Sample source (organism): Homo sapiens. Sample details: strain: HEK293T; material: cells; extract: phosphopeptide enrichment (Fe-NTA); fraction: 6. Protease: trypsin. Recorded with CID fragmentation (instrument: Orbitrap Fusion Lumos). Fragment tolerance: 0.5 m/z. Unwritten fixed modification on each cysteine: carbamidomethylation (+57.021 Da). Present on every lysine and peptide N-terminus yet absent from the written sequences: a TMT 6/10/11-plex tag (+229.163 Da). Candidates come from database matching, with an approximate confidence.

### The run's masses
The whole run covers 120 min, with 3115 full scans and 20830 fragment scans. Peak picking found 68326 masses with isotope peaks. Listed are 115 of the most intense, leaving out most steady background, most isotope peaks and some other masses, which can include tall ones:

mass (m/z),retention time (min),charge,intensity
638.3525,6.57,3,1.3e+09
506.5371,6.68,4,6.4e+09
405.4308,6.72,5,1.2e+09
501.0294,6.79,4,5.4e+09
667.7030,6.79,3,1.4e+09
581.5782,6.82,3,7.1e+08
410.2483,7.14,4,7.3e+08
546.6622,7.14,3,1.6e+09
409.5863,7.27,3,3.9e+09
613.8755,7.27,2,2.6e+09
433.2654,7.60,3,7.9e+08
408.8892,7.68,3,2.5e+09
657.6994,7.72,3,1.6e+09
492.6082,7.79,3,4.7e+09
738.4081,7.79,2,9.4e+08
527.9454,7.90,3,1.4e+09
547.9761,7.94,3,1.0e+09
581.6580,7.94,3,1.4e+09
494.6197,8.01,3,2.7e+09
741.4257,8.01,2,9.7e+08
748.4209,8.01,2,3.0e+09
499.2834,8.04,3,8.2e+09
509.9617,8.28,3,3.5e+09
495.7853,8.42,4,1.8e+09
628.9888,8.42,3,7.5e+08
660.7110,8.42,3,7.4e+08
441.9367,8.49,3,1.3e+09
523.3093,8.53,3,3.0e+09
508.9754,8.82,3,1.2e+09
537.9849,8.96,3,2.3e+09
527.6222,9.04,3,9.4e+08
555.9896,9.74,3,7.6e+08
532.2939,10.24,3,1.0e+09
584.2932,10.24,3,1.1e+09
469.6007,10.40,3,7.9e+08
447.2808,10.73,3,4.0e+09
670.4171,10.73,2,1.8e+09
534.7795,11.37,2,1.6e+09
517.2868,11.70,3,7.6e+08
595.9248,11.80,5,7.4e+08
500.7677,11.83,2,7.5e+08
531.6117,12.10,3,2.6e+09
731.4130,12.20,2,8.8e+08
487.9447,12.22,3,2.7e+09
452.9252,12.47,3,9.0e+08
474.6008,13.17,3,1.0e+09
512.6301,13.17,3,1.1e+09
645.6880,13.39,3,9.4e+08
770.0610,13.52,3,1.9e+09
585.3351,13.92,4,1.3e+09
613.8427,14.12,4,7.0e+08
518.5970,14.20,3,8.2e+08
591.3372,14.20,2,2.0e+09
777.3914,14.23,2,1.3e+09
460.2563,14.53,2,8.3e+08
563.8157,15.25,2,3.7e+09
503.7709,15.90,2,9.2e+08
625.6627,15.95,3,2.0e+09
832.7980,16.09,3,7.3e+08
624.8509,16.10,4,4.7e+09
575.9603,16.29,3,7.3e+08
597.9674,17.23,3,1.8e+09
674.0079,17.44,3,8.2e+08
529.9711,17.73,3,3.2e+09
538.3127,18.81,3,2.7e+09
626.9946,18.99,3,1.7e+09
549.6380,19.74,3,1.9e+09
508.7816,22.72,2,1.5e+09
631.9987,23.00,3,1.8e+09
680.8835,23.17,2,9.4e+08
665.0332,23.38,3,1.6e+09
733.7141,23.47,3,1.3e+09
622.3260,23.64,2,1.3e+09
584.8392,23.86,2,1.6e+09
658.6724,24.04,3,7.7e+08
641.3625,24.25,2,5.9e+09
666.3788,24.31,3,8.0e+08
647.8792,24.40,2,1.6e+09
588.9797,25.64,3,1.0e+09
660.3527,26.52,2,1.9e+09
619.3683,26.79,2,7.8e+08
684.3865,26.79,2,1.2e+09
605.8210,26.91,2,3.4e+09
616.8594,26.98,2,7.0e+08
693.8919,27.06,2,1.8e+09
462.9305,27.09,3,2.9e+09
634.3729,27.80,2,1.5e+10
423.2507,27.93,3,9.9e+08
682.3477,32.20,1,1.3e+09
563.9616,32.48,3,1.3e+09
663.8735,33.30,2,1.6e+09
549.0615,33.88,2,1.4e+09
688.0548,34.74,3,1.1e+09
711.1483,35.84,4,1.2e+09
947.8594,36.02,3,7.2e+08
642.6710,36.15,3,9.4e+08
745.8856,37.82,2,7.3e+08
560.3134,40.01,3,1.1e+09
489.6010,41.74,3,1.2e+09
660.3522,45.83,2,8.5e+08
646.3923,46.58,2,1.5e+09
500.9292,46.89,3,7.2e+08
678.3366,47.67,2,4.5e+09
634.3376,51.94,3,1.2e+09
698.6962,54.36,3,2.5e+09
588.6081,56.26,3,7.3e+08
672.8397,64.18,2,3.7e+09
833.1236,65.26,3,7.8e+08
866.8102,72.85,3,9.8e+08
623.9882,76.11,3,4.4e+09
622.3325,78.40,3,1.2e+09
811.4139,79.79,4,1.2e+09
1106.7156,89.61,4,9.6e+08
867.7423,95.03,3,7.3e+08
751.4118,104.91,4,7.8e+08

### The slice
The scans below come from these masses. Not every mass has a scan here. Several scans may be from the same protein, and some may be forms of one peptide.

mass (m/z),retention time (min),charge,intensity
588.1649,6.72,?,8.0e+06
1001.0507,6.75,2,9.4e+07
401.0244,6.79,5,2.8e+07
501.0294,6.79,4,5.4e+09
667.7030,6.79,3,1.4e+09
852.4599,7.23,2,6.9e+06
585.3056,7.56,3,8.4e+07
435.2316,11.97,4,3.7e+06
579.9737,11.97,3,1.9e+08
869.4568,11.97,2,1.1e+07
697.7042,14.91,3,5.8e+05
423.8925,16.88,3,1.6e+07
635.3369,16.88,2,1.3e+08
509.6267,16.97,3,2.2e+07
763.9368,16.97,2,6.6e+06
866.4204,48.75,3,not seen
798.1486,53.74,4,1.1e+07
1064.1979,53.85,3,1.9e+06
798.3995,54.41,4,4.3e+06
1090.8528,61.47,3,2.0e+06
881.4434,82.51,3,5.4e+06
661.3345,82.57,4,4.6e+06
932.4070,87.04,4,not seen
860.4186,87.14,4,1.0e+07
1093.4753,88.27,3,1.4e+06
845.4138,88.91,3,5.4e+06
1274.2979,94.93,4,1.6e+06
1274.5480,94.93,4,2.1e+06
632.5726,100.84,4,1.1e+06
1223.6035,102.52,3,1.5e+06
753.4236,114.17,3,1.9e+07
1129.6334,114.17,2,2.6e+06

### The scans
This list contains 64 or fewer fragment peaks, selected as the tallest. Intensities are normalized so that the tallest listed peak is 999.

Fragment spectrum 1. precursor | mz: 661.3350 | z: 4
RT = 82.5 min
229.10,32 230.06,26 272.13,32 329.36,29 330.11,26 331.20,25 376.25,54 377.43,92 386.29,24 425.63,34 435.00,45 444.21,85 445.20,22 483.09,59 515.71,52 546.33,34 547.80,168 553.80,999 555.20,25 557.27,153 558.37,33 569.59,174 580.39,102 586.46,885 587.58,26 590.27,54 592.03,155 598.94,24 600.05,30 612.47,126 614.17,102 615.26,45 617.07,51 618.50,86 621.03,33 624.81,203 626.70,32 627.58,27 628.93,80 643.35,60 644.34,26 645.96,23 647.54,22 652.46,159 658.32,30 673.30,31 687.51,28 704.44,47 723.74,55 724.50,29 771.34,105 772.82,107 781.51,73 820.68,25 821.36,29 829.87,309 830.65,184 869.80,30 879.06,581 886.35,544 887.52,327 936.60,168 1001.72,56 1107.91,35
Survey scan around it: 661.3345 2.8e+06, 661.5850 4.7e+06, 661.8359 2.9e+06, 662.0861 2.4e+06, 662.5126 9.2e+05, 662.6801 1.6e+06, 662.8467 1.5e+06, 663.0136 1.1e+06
Rank 1: VDLTLDPDTAHPALMLS[Phospho]PDRR
Probability correct: 0.99
Ion assignments:
b2 444.21
b2 iso1 445.20
y14(3+) or y15-98(3+) 553.80
b3 557.27
b3 iso1 558.37
y9(2+) or y10-98(2+) 569.59
y15-18(3+) 580.39
y15(3+) 586.46
y16-98(3+) 592.03
y10(2+) 618.50
y16(3+) 624.81
b4 658.32
y12-98(2+) 673.30
b11(2+) 704.44
b5 771.34
y13(2+) 772.82
y14-98(2+) 781.51
y15(2+) 879.06
b6 886.35
b6 iso1 887.52
y16(2+) 936.60
b17-98(2+) 1001.72

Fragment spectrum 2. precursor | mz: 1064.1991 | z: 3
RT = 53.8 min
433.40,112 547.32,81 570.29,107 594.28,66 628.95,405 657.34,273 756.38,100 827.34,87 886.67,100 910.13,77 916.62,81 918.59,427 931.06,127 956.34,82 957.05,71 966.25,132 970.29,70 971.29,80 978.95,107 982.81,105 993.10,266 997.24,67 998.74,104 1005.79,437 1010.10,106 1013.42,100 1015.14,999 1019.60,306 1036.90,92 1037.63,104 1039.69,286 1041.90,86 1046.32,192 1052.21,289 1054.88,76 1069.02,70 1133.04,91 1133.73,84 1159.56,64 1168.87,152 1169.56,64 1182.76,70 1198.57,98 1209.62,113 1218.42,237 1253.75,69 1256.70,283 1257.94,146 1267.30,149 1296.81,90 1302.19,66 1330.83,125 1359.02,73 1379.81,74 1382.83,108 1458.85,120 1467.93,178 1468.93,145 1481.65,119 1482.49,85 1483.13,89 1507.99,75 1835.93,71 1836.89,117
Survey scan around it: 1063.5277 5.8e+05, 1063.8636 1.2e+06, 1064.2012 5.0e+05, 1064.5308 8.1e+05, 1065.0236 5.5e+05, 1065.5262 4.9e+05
Rank 1: VNSNGKES[Phospho]PGSSEFFQEAVSHGK via the M+1 peak
Probability correct: 0.85
Alternatives: none of these [0.15]
Ion assignments:
y2 433.40
y3 570.29
b7(2+) 594.28
b8-98(2+) 628.95
y4 657.34
y5 756.38
y6 827.34
y21(3+) 916.62
y15(2+) 918.59
b14-98(2+) 931.06
y7 956.34
y16-18(2+) 993.10
b16-98(2+) 1069.02
b17-98(2+) 1133.04
a7 1159.56
b18-98(2+) 1168.87
b7-18 1169.56
b19-98(2+) 1218.42
b8-98 1256.70
b19(2+) 1267.30
y20(2+) 1330.83
b22-98(2+) 1359.02
y11 1507.99
y15 1835.93

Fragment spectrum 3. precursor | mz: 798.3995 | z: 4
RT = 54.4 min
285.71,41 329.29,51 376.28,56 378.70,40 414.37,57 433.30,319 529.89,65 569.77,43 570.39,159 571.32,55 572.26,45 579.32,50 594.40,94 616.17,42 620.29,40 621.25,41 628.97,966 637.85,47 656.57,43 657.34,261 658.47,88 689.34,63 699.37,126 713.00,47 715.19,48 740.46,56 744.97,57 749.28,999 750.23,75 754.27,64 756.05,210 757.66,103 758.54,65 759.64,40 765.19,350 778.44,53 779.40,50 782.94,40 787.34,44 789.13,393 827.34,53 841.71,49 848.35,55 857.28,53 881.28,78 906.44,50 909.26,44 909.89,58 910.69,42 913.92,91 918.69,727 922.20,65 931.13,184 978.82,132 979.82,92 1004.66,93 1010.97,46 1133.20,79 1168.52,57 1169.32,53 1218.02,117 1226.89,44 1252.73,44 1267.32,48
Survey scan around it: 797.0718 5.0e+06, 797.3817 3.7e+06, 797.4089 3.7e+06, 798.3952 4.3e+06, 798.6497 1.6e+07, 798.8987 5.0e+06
Rank 1: VNSNGKES[Phospho]PGSSEFFQEAVSHGK via the M+1 peak
Probability correct: 0.35
Alternatives: VNSNGKESPGSS[Phospho]EFFQEAVSHGK via the M+1 peak [0.30]; VNSNGKESPGS[Phospho]SEFFQEAVSHGK via the M+1 peak [0.25]
Ion assignments for the first candidate:
y1 376.28
y2 433.30
y3 570.39
y3 iso1 571.32
b7(2+) 594.40
b8-98(2+) 628.97
y4 657.34
y4 iso1 658.47
b11-98(2+) 749.28
y12-18(2+) or b11-18(2+) 789.13
y6 827.34
b13-98(2+) 857.28
b21-18(3+) 913.92
y15(2+) 918.69
b14-98(2+) 931.13
b15-98(2+) 1004.66
b17-98(2+) 1133.20
b18-98(2+) 1168.52
b19-98(2+) or b18(2+) 1218.02

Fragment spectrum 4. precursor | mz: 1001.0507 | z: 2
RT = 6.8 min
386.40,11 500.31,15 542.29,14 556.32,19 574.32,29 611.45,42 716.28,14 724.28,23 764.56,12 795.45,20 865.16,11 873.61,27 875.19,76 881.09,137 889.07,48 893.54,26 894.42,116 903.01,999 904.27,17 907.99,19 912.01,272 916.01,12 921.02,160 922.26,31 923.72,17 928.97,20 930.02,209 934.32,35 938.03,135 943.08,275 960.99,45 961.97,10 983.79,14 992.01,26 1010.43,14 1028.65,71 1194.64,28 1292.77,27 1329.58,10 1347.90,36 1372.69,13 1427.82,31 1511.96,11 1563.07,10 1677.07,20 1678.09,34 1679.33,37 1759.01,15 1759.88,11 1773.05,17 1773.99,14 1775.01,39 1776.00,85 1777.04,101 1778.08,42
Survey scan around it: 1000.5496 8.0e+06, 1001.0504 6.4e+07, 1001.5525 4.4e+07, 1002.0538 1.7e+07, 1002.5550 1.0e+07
Rank 1: RRS[Phospho]PS[Phospho]PKPTK
Probability correct: 0.90
Ion assignments:
y3 574.32
b3-98 611.45
b5-98 875.19
precursor-18(2+) 992.01
y5 1028.65
y7-98 1194.64
y7 1292.77
b7-98 1329.58
b7 1427.82

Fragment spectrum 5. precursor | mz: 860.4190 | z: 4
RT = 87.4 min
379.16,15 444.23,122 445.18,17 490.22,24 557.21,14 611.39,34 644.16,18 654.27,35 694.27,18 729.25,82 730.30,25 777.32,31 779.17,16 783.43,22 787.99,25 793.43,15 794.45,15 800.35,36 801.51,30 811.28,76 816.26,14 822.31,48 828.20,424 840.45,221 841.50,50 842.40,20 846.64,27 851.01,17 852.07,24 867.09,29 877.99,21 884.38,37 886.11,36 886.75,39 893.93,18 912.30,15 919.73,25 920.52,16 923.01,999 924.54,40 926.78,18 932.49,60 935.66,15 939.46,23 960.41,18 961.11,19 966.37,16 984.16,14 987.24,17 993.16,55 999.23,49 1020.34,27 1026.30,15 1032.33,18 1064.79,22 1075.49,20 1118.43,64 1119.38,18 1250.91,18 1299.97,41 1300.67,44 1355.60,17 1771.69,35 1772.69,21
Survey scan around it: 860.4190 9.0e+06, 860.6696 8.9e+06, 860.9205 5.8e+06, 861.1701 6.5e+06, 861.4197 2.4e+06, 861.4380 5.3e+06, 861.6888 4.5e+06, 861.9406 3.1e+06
Rank 1: MEPAAVPPQAMNSGS[Phospho]PAPQSNQVPVSLPVTQ
Probability correct: 0.80
Alternatives: none of these [0.20]
Ion assignments:
y4 444.23
y4 iso1 445.18
b2 490.22
b5 729.25
b5 iso1 730.30
a6 800.35
b6 828.20
y8 840.45
y8 iso1 841.50
b17-98(2+) 924.54
y9 939.46

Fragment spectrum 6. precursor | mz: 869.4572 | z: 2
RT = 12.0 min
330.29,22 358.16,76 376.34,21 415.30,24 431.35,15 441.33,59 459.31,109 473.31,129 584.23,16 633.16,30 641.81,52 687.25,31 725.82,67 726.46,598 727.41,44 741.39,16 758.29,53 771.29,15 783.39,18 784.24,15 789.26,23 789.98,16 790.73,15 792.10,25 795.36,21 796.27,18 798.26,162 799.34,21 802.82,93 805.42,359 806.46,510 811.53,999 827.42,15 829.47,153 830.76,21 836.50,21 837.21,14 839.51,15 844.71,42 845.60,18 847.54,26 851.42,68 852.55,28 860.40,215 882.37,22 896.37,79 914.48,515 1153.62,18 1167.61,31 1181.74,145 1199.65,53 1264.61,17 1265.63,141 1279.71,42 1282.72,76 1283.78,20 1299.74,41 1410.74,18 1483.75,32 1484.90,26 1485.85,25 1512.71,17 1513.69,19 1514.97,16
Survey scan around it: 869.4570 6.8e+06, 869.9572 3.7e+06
Rank 1: QTPMASS[Phospho]PRPK
Probability correct: 0.98
Ion assignments:
a1 330.29
y1 376.34
b2-18 441.33
b2 459.31
y2 473.31
y10-98(2+) 641.81
b4 687.25
y4 726.46
y4 iso1 727.41
b5 758.29
y5-98 795.36
precursor-18(2+) 860.40
y6-98 882.37
b7-98 914.48
b9-98 1167.61
y9-98 1181.74
b10-98 1264.61
b9 1265.63
y9 1279.71
y10-98 1282.72
y10-98 iso1 1283.78

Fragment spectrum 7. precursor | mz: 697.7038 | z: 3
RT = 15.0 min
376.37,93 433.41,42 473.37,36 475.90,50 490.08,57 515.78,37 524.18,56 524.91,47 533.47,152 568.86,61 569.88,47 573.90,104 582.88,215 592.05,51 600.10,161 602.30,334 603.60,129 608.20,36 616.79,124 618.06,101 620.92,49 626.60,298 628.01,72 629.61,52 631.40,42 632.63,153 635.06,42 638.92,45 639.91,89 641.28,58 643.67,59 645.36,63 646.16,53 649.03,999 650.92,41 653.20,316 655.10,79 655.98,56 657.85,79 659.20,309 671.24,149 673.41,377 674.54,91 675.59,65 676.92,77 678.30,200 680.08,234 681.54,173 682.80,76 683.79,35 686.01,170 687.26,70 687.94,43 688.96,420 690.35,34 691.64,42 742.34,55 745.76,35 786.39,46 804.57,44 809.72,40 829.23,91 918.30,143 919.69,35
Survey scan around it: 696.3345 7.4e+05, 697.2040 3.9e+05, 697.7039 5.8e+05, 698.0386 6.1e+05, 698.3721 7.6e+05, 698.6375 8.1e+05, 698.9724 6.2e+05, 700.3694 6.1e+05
Rank 1: RPHGSTLSVSAS[Phospho]PEK
Probability correct: 0.90
Alternatives: RPHGSTLSVS[Phospho]ASPEK [0.05]
Ion assignments for the first candidate:
y1 376.37
b8(2+) 533.47
b9-18(2+) 573.90
b9(2+) 582.88
y3 602.30
b10(2+) 626.60
y11-98(2+) or b4-18 659.20
y5-98 742.34
b14-98(2+) 809.72

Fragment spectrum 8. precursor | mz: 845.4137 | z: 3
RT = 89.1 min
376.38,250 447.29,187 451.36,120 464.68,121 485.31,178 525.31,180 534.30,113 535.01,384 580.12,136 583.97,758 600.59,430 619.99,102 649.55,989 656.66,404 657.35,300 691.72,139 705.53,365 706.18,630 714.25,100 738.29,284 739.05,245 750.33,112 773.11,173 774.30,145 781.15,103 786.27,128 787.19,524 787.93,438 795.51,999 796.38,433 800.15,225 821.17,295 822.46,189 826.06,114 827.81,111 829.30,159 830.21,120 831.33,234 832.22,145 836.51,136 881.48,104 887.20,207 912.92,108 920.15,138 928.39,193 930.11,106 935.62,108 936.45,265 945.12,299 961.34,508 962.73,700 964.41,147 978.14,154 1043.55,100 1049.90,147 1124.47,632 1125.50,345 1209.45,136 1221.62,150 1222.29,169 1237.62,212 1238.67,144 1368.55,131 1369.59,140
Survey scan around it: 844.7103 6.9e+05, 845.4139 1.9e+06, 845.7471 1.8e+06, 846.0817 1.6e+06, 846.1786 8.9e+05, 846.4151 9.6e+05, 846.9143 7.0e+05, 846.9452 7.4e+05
Rank 1: SRENLS[Phospho]AVMLYNPGLEFER
Probability correct: 0.90
Alternatives: S[Phospho]RENLSAVMLYNPGLEFER [0.05]
Ion assignments for the first candidate:
y3 451.36
b7-98(2+) 485.31
b7(2+) 534.30
b8-98(2+) 535.01
y4 580.12
b8(2+) 583.97
b9-98(2+) 600.59
b9(2+) 649.55
b10-98(2+) 656.66
b10(2+) 706.18
b11-98(2+) 738.29
y6 750.33
b11(2+) 787.19
b12-98(2+) 795.51
b5 or y7-18 829.30
y8 961.34
b15(2+) 978.14
y9 1124.47
y9 iso1 1125.50
y10 1237.62
y10 iso1 1238.67
y11 1368.55
y11 iso1 1369.59

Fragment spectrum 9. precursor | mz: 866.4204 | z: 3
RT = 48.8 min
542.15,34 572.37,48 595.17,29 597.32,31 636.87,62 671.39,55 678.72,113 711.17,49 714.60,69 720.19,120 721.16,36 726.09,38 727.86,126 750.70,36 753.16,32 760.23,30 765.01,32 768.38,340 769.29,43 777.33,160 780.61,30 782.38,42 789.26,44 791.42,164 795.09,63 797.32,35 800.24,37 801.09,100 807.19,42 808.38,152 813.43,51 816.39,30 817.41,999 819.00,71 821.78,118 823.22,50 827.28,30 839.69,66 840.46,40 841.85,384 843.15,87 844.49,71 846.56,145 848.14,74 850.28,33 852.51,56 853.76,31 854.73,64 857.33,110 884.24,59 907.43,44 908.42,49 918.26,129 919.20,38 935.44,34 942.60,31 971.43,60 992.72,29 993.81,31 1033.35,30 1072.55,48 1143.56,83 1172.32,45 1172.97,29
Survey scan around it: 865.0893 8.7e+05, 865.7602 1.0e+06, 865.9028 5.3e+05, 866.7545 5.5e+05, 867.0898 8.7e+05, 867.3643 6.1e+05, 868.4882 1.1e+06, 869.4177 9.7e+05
Rank 1: FSEQGGT[Phospho]PQNVATSSSLTAHLR
Probability correct: 0.50
Alternatives: FS[Phospho]EQGGTPQNVATSSSLTAHLR [0.35]
Ion assignments for the first candidate:
y5 597.32
y13(2+) or b11-98(2+) 678.72
b11(2+) 727.86
y15(2+) 791.42
b14-98(2+) 808.38
b6-18 817.41
b14(2+) 857.33
b7-98 918.26
b7-98 iso1 919.20
y10 1072.55
y11 or b9-98 1143.56

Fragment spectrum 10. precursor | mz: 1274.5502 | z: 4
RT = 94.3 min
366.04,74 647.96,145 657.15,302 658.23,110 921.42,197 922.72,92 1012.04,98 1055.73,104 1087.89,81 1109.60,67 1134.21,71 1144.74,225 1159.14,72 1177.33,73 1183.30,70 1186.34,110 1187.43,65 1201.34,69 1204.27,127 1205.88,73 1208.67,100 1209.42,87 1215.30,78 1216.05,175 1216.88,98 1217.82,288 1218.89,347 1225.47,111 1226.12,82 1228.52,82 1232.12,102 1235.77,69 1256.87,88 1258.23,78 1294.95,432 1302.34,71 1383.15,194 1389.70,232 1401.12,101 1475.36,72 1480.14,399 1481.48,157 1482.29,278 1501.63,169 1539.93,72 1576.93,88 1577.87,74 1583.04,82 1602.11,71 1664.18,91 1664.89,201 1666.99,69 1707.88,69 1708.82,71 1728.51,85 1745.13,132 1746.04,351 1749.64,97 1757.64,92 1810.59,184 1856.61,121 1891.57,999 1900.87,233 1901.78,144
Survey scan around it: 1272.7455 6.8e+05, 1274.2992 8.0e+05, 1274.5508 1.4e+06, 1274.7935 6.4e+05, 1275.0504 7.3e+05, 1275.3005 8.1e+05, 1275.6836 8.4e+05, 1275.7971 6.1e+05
Rank 1: none found

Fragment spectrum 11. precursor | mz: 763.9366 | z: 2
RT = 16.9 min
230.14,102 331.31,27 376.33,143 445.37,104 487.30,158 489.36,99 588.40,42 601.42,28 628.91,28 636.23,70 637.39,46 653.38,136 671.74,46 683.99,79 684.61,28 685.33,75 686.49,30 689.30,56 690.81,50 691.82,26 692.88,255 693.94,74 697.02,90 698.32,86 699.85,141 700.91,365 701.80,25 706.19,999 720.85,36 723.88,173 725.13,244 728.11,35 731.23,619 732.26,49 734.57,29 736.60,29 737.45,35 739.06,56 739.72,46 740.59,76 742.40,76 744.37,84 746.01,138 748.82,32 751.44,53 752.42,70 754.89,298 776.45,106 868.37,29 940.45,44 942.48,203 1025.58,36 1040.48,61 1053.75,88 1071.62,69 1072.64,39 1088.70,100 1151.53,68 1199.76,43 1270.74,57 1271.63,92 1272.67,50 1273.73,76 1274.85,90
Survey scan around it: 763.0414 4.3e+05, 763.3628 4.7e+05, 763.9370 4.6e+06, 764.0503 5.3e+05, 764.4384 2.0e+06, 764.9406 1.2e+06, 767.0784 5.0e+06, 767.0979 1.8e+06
Rank 1: TRPS[Phospho]STVIK
Probability correct: 0.90
Alternatives: TRPSS[Phospho]TVIK [0.05]
Ion assignments for the first candidate:
b1 331.31
y1 376.33
b2 487.30
y2 489.36
y3 588.40
b4-98 653.38
b5-98 740.59
b4 751.44
precursor-18(2+) 754.89
y5 776.45
b7-98 940.45
y7-98 942.48
y7 1040.48
b8-98 1053.75
b8 1151.53

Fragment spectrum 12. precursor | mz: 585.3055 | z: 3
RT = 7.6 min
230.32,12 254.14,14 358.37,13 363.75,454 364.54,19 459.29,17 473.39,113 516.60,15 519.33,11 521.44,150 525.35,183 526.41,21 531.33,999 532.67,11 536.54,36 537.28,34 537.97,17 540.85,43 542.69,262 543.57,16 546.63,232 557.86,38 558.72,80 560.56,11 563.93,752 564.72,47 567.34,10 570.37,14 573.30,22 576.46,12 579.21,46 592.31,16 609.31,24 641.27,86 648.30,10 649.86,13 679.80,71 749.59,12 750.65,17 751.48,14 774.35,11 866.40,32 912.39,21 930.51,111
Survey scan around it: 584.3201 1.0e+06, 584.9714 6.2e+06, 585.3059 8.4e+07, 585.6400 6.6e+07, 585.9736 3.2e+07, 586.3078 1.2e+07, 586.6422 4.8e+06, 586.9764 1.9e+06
Rank 1: QTPM[Oxidation]ASS[Phospho]PRPK
Probability correct: 0.85
Alternatives: QTPM[Oxidation]AS[Phospho]SPRPK [0.10]
Ion assignments for the first candidate:
y4(2+) 363.75
y2 473.39
b9(2+) or b10-98(2+) 641.27
b7-98 930.51

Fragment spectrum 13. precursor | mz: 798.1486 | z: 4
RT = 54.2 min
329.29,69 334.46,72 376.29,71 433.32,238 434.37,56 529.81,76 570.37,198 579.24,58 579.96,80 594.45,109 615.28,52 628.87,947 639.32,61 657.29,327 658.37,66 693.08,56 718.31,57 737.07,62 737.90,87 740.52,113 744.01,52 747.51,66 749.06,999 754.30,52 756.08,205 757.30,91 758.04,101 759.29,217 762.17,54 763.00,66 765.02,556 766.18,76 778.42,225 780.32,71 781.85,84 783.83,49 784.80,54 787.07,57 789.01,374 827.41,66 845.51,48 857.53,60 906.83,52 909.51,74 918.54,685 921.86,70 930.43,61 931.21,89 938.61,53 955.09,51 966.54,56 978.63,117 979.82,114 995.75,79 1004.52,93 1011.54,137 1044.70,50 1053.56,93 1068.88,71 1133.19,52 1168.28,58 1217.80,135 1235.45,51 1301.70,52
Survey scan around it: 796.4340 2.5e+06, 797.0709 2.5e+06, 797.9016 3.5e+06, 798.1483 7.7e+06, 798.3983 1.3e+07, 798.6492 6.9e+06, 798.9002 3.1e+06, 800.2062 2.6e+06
Rank 1: VNSNGKES[Phospho]PGSSEFFQEAVSHGK
Probability correct: 0.95
Ion assignments:
y1 376.29
y2 433.32
y2 iso1 434.37
b6(2+) 529.81
y3 570.37
b7(2+) 594.45
b8-98(2+) 628.87
y4-18 639.32
y4 657.29
y4 iso1 658.37
y11(2+) 754.30
y6 827.41
b13-98(2+) 857.53
y15(2+) 918.54
b14-98(2+) 931.21
b15-98(2+) 1004.52
b15(2+) 1053.56
b17-98(2+) 1133.19
b18(2+) 1217.80

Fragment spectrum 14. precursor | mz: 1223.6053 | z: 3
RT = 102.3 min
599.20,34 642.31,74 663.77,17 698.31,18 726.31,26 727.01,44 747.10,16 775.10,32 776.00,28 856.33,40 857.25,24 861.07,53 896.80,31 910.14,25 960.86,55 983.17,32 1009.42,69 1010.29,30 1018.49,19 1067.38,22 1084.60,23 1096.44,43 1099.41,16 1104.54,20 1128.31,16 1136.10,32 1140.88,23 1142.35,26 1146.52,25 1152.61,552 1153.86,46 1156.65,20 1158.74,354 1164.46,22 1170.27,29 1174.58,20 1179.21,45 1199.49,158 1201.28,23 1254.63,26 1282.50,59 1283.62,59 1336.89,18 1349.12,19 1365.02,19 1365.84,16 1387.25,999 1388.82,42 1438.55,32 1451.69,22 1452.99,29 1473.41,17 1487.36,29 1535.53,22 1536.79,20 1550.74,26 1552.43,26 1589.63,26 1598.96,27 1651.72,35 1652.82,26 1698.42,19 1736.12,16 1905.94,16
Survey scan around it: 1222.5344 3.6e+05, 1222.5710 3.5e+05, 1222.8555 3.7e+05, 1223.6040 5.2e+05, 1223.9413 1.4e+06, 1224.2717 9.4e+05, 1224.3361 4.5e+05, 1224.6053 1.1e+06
Rank 1: QLQPASELWS[Phospho]SDGAAGLVGS[Phospho]LQEVTIHEK
Probability correct: 0.40
Alternatives: QLQPASELWSS[Phospho]DGAAGLVGS[Phospho]LQEVTIHEK [0.35]; QLQPAS[Phospho]ELWSSDGAAGLVGS[Phospho]LQEVTIHEK [0.15]
Ion assignments for the first candidate:
b3 599.20
y3 642.31
y11-98(2+) 726.31
y5 856.33
y5 iso1 857.25
y14-98(2+) 861.07
y17(2+) 1009.42
y7 1084.60
b8 1096.44
b9 1282.50
b9 iso1 1283.62
b11-98 1438.55
y26(2+) 1535.53
b12 1651.72
b12 iso1 1652.82

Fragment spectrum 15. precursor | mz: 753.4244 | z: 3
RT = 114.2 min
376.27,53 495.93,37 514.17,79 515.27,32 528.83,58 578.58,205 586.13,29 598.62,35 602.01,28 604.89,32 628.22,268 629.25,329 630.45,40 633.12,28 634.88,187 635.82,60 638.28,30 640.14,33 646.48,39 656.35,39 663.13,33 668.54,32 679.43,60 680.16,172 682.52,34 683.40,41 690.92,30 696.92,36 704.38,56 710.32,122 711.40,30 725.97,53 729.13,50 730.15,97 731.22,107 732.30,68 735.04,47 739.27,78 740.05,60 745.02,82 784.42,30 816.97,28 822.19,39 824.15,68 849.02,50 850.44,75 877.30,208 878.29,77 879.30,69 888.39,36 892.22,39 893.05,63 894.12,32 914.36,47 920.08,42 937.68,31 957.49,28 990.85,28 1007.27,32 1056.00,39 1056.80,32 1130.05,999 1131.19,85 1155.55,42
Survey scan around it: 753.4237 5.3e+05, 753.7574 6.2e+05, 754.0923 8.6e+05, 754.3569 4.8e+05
Rank 1: LLGSLDEVVLLS[Phospho]PVPELR
Probability correct: 0.90
Ion assignments:
y4 514.17
y4 iso1 515.27
b9(2+) 578.58
b10(2+) 634.88
y6 710.32
y6 iso1 711.40
y7 877.30
y7 iso1 878.29
b7 957.49
b9 1155.55

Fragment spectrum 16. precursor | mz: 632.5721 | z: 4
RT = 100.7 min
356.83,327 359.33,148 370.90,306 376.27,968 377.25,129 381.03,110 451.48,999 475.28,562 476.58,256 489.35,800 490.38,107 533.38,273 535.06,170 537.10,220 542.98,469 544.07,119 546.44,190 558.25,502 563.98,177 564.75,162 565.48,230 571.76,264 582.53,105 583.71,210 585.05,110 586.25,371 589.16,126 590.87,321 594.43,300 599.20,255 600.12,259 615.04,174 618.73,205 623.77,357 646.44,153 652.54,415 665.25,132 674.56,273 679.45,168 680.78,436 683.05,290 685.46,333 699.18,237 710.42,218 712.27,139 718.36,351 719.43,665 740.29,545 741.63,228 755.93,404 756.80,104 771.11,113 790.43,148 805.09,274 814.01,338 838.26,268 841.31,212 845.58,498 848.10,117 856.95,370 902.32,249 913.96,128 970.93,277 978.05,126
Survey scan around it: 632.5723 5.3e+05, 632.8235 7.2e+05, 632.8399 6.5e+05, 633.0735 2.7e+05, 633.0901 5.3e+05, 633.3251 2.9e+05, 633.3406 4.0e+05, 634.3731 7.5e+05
Rank 1: GSVILDSGHLSTAS[Phospho]SSDDLK
Probability correct: 0.20
Alternatives: GSVILDSGHLSTASS[Phospho]SDDLK [0.20]; GSVILDSGHLSTASSS[Phospho]DDLK [0.15]; GSVILDSGHLS[Phospho]TASSSDDLK [0.15]; none of these [0.30]
Ion assignments for the first candidate:
y1 376.27
y1 iso1 377.25
y2 489.35
y2 iso1 490.38
y13(3+) 542.98
y4 719.43
y13(2+) 814.01
b18-98(2+) 970.93

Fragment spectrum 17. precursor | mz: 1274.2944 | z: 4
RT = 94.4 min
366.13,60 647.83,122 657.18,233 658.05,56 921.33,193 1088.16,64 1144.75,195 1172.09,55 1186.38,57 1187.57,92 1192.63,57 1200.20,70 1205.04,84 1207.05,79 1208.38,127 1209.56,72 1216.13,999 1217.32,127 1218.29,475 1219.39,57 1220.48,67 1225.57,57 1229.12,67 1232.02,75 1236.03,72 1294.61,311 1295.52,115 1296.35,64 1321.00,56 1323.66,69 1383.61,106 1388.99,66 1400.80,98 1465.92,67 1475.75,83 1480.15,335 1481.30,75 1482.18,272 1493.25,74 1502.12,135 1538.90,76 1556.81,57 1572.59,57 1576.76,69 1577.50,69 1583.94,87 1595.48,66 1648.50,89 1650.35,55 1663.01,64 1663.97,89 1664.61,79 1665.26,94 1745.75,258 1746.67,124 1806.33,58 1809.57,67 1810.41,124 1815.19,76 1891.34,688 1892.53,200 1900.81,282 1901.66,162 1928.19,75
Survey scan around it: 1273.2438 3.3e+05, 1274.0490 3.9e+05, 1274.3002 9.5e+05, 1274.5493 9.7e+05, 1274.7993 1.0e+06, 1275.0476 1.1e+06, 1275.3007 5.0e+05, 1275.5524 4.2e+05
Rank 1: DDPPTHS[Phospho]QPDSDDEAEEIQWS[Phospho]DDENTATLTAPEFPEFATK
Probability correct: 0.15
Alternatives: DDPPT[Phospho]HSQPDSDDEAEEIQWS[Phospho]DDENTATLTAPEFPEFATK [0.10]; DDPPTHSQPDS[Phospho]DDEAEEIQWS[Phospho]DDENTATLTAPEFPEFATK [0.10]; DDPPTHS[Phospho]QPDS[Phospho]DDEAEEIQWSDDENTATLTAPEFPEFATK [0.05]; none of these [0.60]
Ion assignments for the first candidate:
y9(2+) 647.83
y6 921.33
b17(2+) 1088.16
b18(2+) 1144.75
b9-98 1186.38
b8 1187.57
b19(2+) 1208.38
y9 1294.61
y9 iso1 1295.52
b25-98(2+) 1572.59
y39(3+) 1583.94
y13-17 or b26-17(2+) 1663.97
b31(2+) 1900.81

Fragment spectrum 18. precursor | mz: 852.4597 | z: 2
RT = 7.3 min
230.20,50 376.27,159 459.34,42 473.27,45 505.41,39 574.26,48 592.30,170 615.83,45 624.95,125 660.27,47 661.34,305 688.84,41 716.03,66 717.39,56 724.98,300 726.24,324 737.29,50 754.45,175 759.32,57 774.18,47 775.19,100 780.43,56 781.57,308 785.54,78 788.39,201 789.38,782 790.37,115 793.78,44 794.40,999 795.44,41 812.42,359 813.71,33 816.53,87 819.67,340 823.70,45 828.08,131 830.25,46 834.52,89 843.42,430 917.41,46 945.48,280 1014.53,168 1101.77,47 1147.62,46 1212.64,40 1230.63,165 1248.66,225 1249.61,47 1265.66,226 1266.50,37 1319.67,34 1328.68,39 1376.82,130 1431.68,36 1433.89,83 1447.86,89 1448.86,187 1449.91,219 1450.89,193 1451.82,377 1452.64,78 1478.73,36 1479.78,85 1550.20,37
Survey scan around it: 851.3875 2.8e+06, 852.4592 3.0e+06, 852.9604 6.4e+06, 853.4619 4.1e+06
Rank 1: GATKES[Phospho]SEK
Probability correct: 0.75
Alternatives: GATKESS[Phospho]EK [0.25]
Ion assignments for the first candidate:
y1 376.27
b3 459.34
b5(2+) 473.27
y2 505.41
y3 592.30
b8-98(2+) 615.83
y7-98(2+) 624.95
y8-98(2+) 660.27
y4-98 661.34
y4 759.32
b4 816.53
precursor-18(2+) 843.42
b5 945.48
b6-98 1014.53
b7-98 1101.77
y6-98 1147.62
b8-98 1230.63
y7-98 1248.66
y7-98 iso1 1249.61
y8-98 1319.67

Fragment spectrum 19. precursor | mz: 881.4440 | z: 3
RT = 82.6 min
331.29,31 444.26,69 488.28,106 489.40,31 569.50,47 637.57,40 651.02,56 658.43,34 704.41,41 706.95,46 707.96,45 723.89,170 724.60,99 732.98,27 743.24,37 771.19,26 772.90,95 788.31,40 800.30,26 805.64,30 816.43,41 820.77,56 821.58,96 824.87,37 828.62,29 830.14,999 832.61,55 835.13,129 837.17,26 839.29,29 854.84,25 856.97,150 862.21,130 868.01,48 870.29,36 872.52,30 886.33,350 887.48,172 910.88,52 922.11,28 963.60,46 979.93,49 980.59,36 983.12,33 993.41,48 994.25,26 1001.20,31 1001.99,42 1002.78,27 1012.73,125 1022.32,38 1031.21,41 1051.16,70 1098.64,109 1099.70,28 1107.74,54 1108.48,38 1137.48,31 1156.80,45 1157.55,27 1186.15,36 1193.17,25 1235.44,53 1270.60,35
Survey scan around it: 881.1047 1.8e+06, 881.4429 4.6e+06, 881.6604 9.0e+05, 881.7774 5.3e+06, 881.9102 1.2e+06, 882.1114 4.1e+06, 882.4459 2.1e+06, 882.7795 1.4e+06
Same neutral mass as scan 1, at another charge and at about the same time. The peaks in common include that scan's b2, b4, b6, b11(2+) and y13(2+).
Rank 1: VDLTLDPDTAHPALMLS[Phospho]PDRR
Probability correct: 0.99
Ion assignments:
y2 331.29
b2 444.26
b4 658.43
b11(2+) 704.41
y13-98(2+) 723.89
y13(2+) 772.90
b13(2+) 788.31
y14-18(2+) 821.58
y14(2+) or y15-98(2+) 830.14
b6 886.33
b6 iso1 887.48
b8 1098.64
b8 iso1 1099.70
b19-98(2+) 1107.74
y20-98(2+) 1108.48
y10-98 1137.48
y10 1235.44
b10 1270.60

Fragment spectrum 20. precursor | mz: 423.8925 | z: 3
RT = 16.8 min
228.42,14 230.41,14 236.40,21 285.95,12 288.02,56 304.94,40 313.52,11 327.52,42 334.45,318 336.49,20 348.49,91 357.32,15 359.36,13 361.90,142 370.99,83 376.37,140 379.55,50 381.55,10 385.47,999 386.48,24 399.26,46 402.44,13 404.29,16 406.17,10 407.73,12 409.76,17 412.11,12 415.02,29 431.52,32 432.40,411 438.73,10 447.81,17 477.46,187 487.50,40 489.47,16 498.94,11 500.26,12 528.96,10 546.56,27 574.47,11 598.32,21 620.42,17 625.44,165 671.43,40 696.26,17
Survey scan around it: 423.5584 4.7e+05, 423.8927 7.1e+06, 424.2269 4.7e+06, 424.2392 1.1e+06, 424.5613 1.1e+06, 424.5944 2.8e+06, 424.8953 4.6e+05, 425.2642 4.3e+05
Rank 1: MAPS[Phospho]PTK
Probability correct: 0.99
Ion assignments:
y3(2+) 288.02
b5-98(2+) 348.49
y5-98(2+) or y4(2+) 370.99
y1 376.37
b2 432.40
y2 477.46
b4-98 598.32

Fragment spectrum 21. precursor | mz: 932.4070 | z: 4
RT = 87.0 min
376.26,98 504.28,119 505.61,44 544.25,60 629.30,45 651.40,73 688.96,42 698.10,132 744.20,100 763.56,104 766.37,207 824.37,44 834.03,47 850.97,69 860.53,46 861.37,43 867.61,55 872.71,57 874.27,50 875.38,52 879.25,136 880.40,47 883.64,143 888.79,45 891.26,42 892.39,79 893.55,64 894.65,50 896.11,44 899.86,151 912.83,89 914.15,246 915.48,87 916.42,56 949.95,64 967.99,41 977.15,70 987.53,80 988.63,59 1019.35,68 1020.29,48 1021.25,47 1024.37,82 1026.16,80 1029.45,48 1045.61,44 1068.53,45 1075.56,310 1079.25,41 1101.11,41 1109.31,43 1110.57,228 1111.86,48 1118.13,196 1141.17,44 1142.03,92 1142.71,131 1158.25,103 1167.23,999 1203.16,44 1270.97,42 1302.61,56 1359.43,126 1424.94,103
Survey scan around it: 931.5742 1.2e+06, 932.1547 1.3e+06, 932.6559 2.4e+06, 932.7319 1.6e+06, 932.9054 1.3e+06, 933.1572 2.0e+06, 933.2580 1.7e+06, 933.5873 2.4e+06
Rank 1: VLSGNCNHQEGTS[Phospho]S[Phospho]DDELPSAEMIDFQK
Probability correct: 0.45
Alternatives: VLSGNCNHQEGT[Phospho]S[Phospho]SDDELPSAEMIDFQK [0.15]; VLSGNCNHQEGT[Phospho]SS[Phospho]DDELPSAEMIDFQK [0.15]; none of these [0.25]
Ion assignments for the first candidate:
y1 376.26
y2 504.28
y3 651.40
y10(2+) 698.10
y4 766.37
b6 860.53
y5 879.25
y5 iso1 880.40
b17(2+) 1110.57
b18-98(2+) 1118.13
y17-18(2+) 1142.71
b18-18(2+) or b18-17(2+) 1158.25
b18(2+) 1167.23
b22(2+) 1359.43
b23(2+) or y22-18(2+) 1424.94

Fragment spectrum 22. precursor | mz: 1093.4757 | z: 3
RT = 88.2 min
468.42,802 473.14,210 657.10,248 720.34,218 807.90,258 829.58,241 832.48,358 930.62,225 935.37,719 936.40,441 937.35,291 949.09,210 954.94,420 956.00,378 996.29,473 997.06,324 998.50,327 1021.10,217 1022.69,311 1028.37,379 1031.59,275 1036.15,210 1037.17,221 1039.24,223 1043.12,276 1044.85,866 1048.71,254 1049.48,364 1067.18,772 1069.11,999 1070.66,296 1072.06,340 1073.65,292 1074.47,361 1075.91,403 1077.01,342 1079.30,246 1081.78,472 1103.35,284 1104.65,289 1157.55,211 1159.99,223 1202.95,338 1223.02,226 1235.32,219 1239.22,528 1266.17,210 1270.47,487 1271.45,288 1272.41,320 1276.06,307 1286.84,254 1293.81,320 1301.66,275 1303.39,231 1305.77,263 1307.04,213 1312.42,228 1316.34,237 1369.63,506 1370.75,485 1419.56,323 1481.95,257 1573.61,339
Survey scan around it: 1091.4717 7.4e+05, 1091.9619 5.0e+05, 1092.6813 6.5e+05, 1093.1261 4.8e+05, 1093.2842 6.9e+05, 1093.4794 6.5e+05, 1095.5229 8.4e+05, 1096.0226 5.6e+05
Rank 1: unknown

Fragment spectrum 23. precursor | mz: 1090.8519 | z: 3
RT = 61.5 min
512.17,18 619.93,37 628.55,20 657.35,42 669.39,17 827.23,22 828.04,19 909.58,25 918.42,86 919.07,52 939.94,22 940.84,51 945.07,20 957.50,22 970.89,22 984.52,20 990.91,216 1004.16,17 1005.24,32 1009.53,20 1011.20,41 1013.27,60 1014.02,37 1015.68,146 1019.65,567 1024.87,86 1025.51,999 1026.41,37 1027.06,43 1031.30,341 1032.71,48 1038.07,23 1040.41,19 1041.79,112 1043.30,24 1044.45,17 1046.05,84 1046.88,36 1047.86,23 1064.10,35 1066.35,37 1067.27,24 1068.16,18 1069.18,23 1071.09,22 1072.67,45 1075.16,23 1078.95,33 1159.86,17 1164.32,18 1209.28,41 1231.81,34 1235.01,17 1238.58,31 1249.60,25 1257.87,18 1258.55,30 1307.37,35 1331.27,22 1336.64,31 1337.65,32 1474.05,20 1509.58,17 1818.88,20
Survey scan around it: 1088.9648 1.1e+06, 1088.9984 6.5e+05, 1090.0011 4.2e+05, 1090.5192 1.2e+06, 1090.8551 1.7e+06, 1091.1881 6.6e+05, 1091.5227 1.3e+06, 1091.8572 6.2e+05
Rank 1: VNS[Phospho]NGKES[Phospho]PGSSEFFQEAVSHGK via the M+1 peak
Probability correct: 0.50
Alternatives: none of these [0.50]
Ion assignments:
y4 657.35
y15-18(2+) 909.58
y15(2+) 918.42
b14-98(2+) 970.89
b14(2+) 1019.65
y9 1231.81
b7-18 1249.60
b19-98(2+) 1258.55
b19(2+) 1307.37
b8-98 1336.64
b8-98 iso1 1337.65

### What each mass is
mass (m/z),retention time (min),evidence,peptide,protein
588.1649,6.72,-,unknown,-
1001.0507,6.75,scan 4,RRS[Phospho]PS[Phospho]PKPTK,RNPS1 (or a close relative)
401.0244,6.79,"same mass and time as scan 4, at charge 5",RRS[Phospho]PS[Phospho]PKPTK,RNPS1 (or a close relative)
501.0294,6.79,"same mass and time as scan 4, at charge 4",RRS[Phospho]PS[Phospho]PKPTK,RNPS1 (or a close relative)
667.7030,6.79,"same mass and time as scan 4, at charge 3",RRS[Phospho]PS[Phospho]PKPTK,RNPS1 (or a close relative)
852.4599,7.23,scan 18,GATKES[Phospho]SEK (site uncertain),RNPS1 (or a close relative)
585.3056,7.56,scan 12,QTPM[Oxidation]ASS[Phospho]PRPK (site uncertain),HP1BP3
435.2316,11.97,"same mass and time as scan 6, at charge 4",QTPMASS[Phospho]PRPK,HP1BP3
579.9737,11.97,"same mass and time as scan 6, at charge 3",QTPMASS[Phospho]PRPK,HP1BP3
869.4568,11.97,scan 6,QTPMASS[Phospho]PRPK,HP1BP3
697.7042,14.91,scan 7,RPHGSTLSVSAS[Phospho]PEK (site uncertain),USP6NL
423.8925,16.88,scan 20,MAPS[Phospho]PTK,RNPS1 (or a close relative)
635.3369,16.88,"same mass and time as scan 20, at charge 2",MAPS[Phospho]PTK,RNPS1 (or a close relative)
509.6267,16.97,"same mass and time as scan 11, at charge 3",TRPS[Phospho]STVIK (site uncertain),HP1BP3
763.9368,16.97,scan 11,TRPS[Phospho]STVIK (site uncertain),HP1BP3
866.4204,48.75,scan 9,FSEQGGT[Phospho]PQNVATSSSLTAHLR (site uncertain),ANAPC1
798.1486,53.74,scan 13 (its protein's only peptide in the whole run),VNSNGKES[Phospho]PGSSEFFQEAVSHGK,MIER1 (rests on one peptide)
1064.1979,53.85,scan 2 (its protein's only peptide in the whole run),VNSNGKES[Phospho]PGSSEFFQEAVSHGK via the M+1 peak,MIER1 (rests on one peptide)
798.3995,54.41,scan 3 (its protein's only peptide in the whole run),VNSNGKES[Phospho]PGSSEFFQEAVSHGK via the M+1 peak (site uncertain),MIER1 (rests on one peptide)
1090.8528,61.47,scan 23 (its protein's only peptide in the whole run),VNS[Phospho]NGKES[Phospho]PGSSEFFQEAVSHGK via the M+1 peak (only a guess),"MIER1, if the peptide is right (rests on one peptide)"
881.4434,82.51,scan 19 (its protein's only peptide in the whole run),VDLTLDPDTAHPALMLS[Phospho]PDRR,TRIM41 (rests on one peptide)
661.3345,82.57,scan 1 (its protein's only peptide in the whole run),VDLTLDPDTAHPALMLS[Phospho]PDRR,TRIM41 (rests on one peptide)
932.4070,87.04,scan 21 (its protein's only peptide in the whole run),VLSGNCNHQEGTS[Phospho]S[Phospho]DDELPSAEMIDFQK (only a guess),"GCFC2, if the peptide is right (rests on one peptide)"
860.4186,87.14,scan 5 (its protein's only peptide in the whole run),MEPAAVPPQAMNSGS[Phospho]PAPQSNQVPVSLPVTQ (uncertain),"MED23, if the peptide is right (rests on one peptide)"
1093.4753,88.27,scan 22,unknown,-
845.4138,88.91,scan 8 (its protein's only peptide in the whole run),SRENLS[Phospho]AVMLYNPGLEFER (site uncertain),KIF16B (rests on one peptide)
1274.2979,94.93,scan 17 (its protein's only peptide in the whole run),DDPPTHS[Phospho]QPDSDDEAEEIQWS[Phospho]DDENTATLTAPEFPEFATK (only a guess),"CDC123, if the peptide is right (rests on one peptide)"
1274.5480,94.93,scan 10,unknown,-
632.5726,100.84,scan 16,GSVILDSGHLSTAS[Phospho]SSDDLK (only a guess),"MYO18A, if the peptide is right"
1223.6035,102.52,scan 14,QLQPASELWS[Phospho]SDGAAGLVGS[Phospho]LQEVTIHEK (site uncertain),ANAPC1
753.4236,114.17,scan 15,LLGSLDEVVLLS[Phospho]PVPELR,ANAPC1
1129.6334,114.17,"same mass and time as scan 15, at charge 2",LLGSLDEVVLLS[Phospho]PVPELR,ANAPC1

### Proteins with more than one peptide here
- Scans 4, 18 and 20: 3 peptides of Isoform 2 of RNA-binding protein with serine-rich domain 1 (RNPS1, Q15287-2). These scans cover residues 1-7, 24-32 and 130-139 of its 282 residues. Each could also come from a close relative.
- Scans 6, 11 and 12: 2 peptides of Heterochromatin protein 1-binding protein 3 (HP1BP3, Q5SSJ5). These scans cover residues 150-160 and 509-517 of its 553 residues.
- Scans 9, 14 and 15: 3 peptides of Anaphase-promoting complex subunit 1 (ANAPC1, Q9H1A4). These scans cover residues 41-69, 285-306 and 544-561 of its 1944 residues.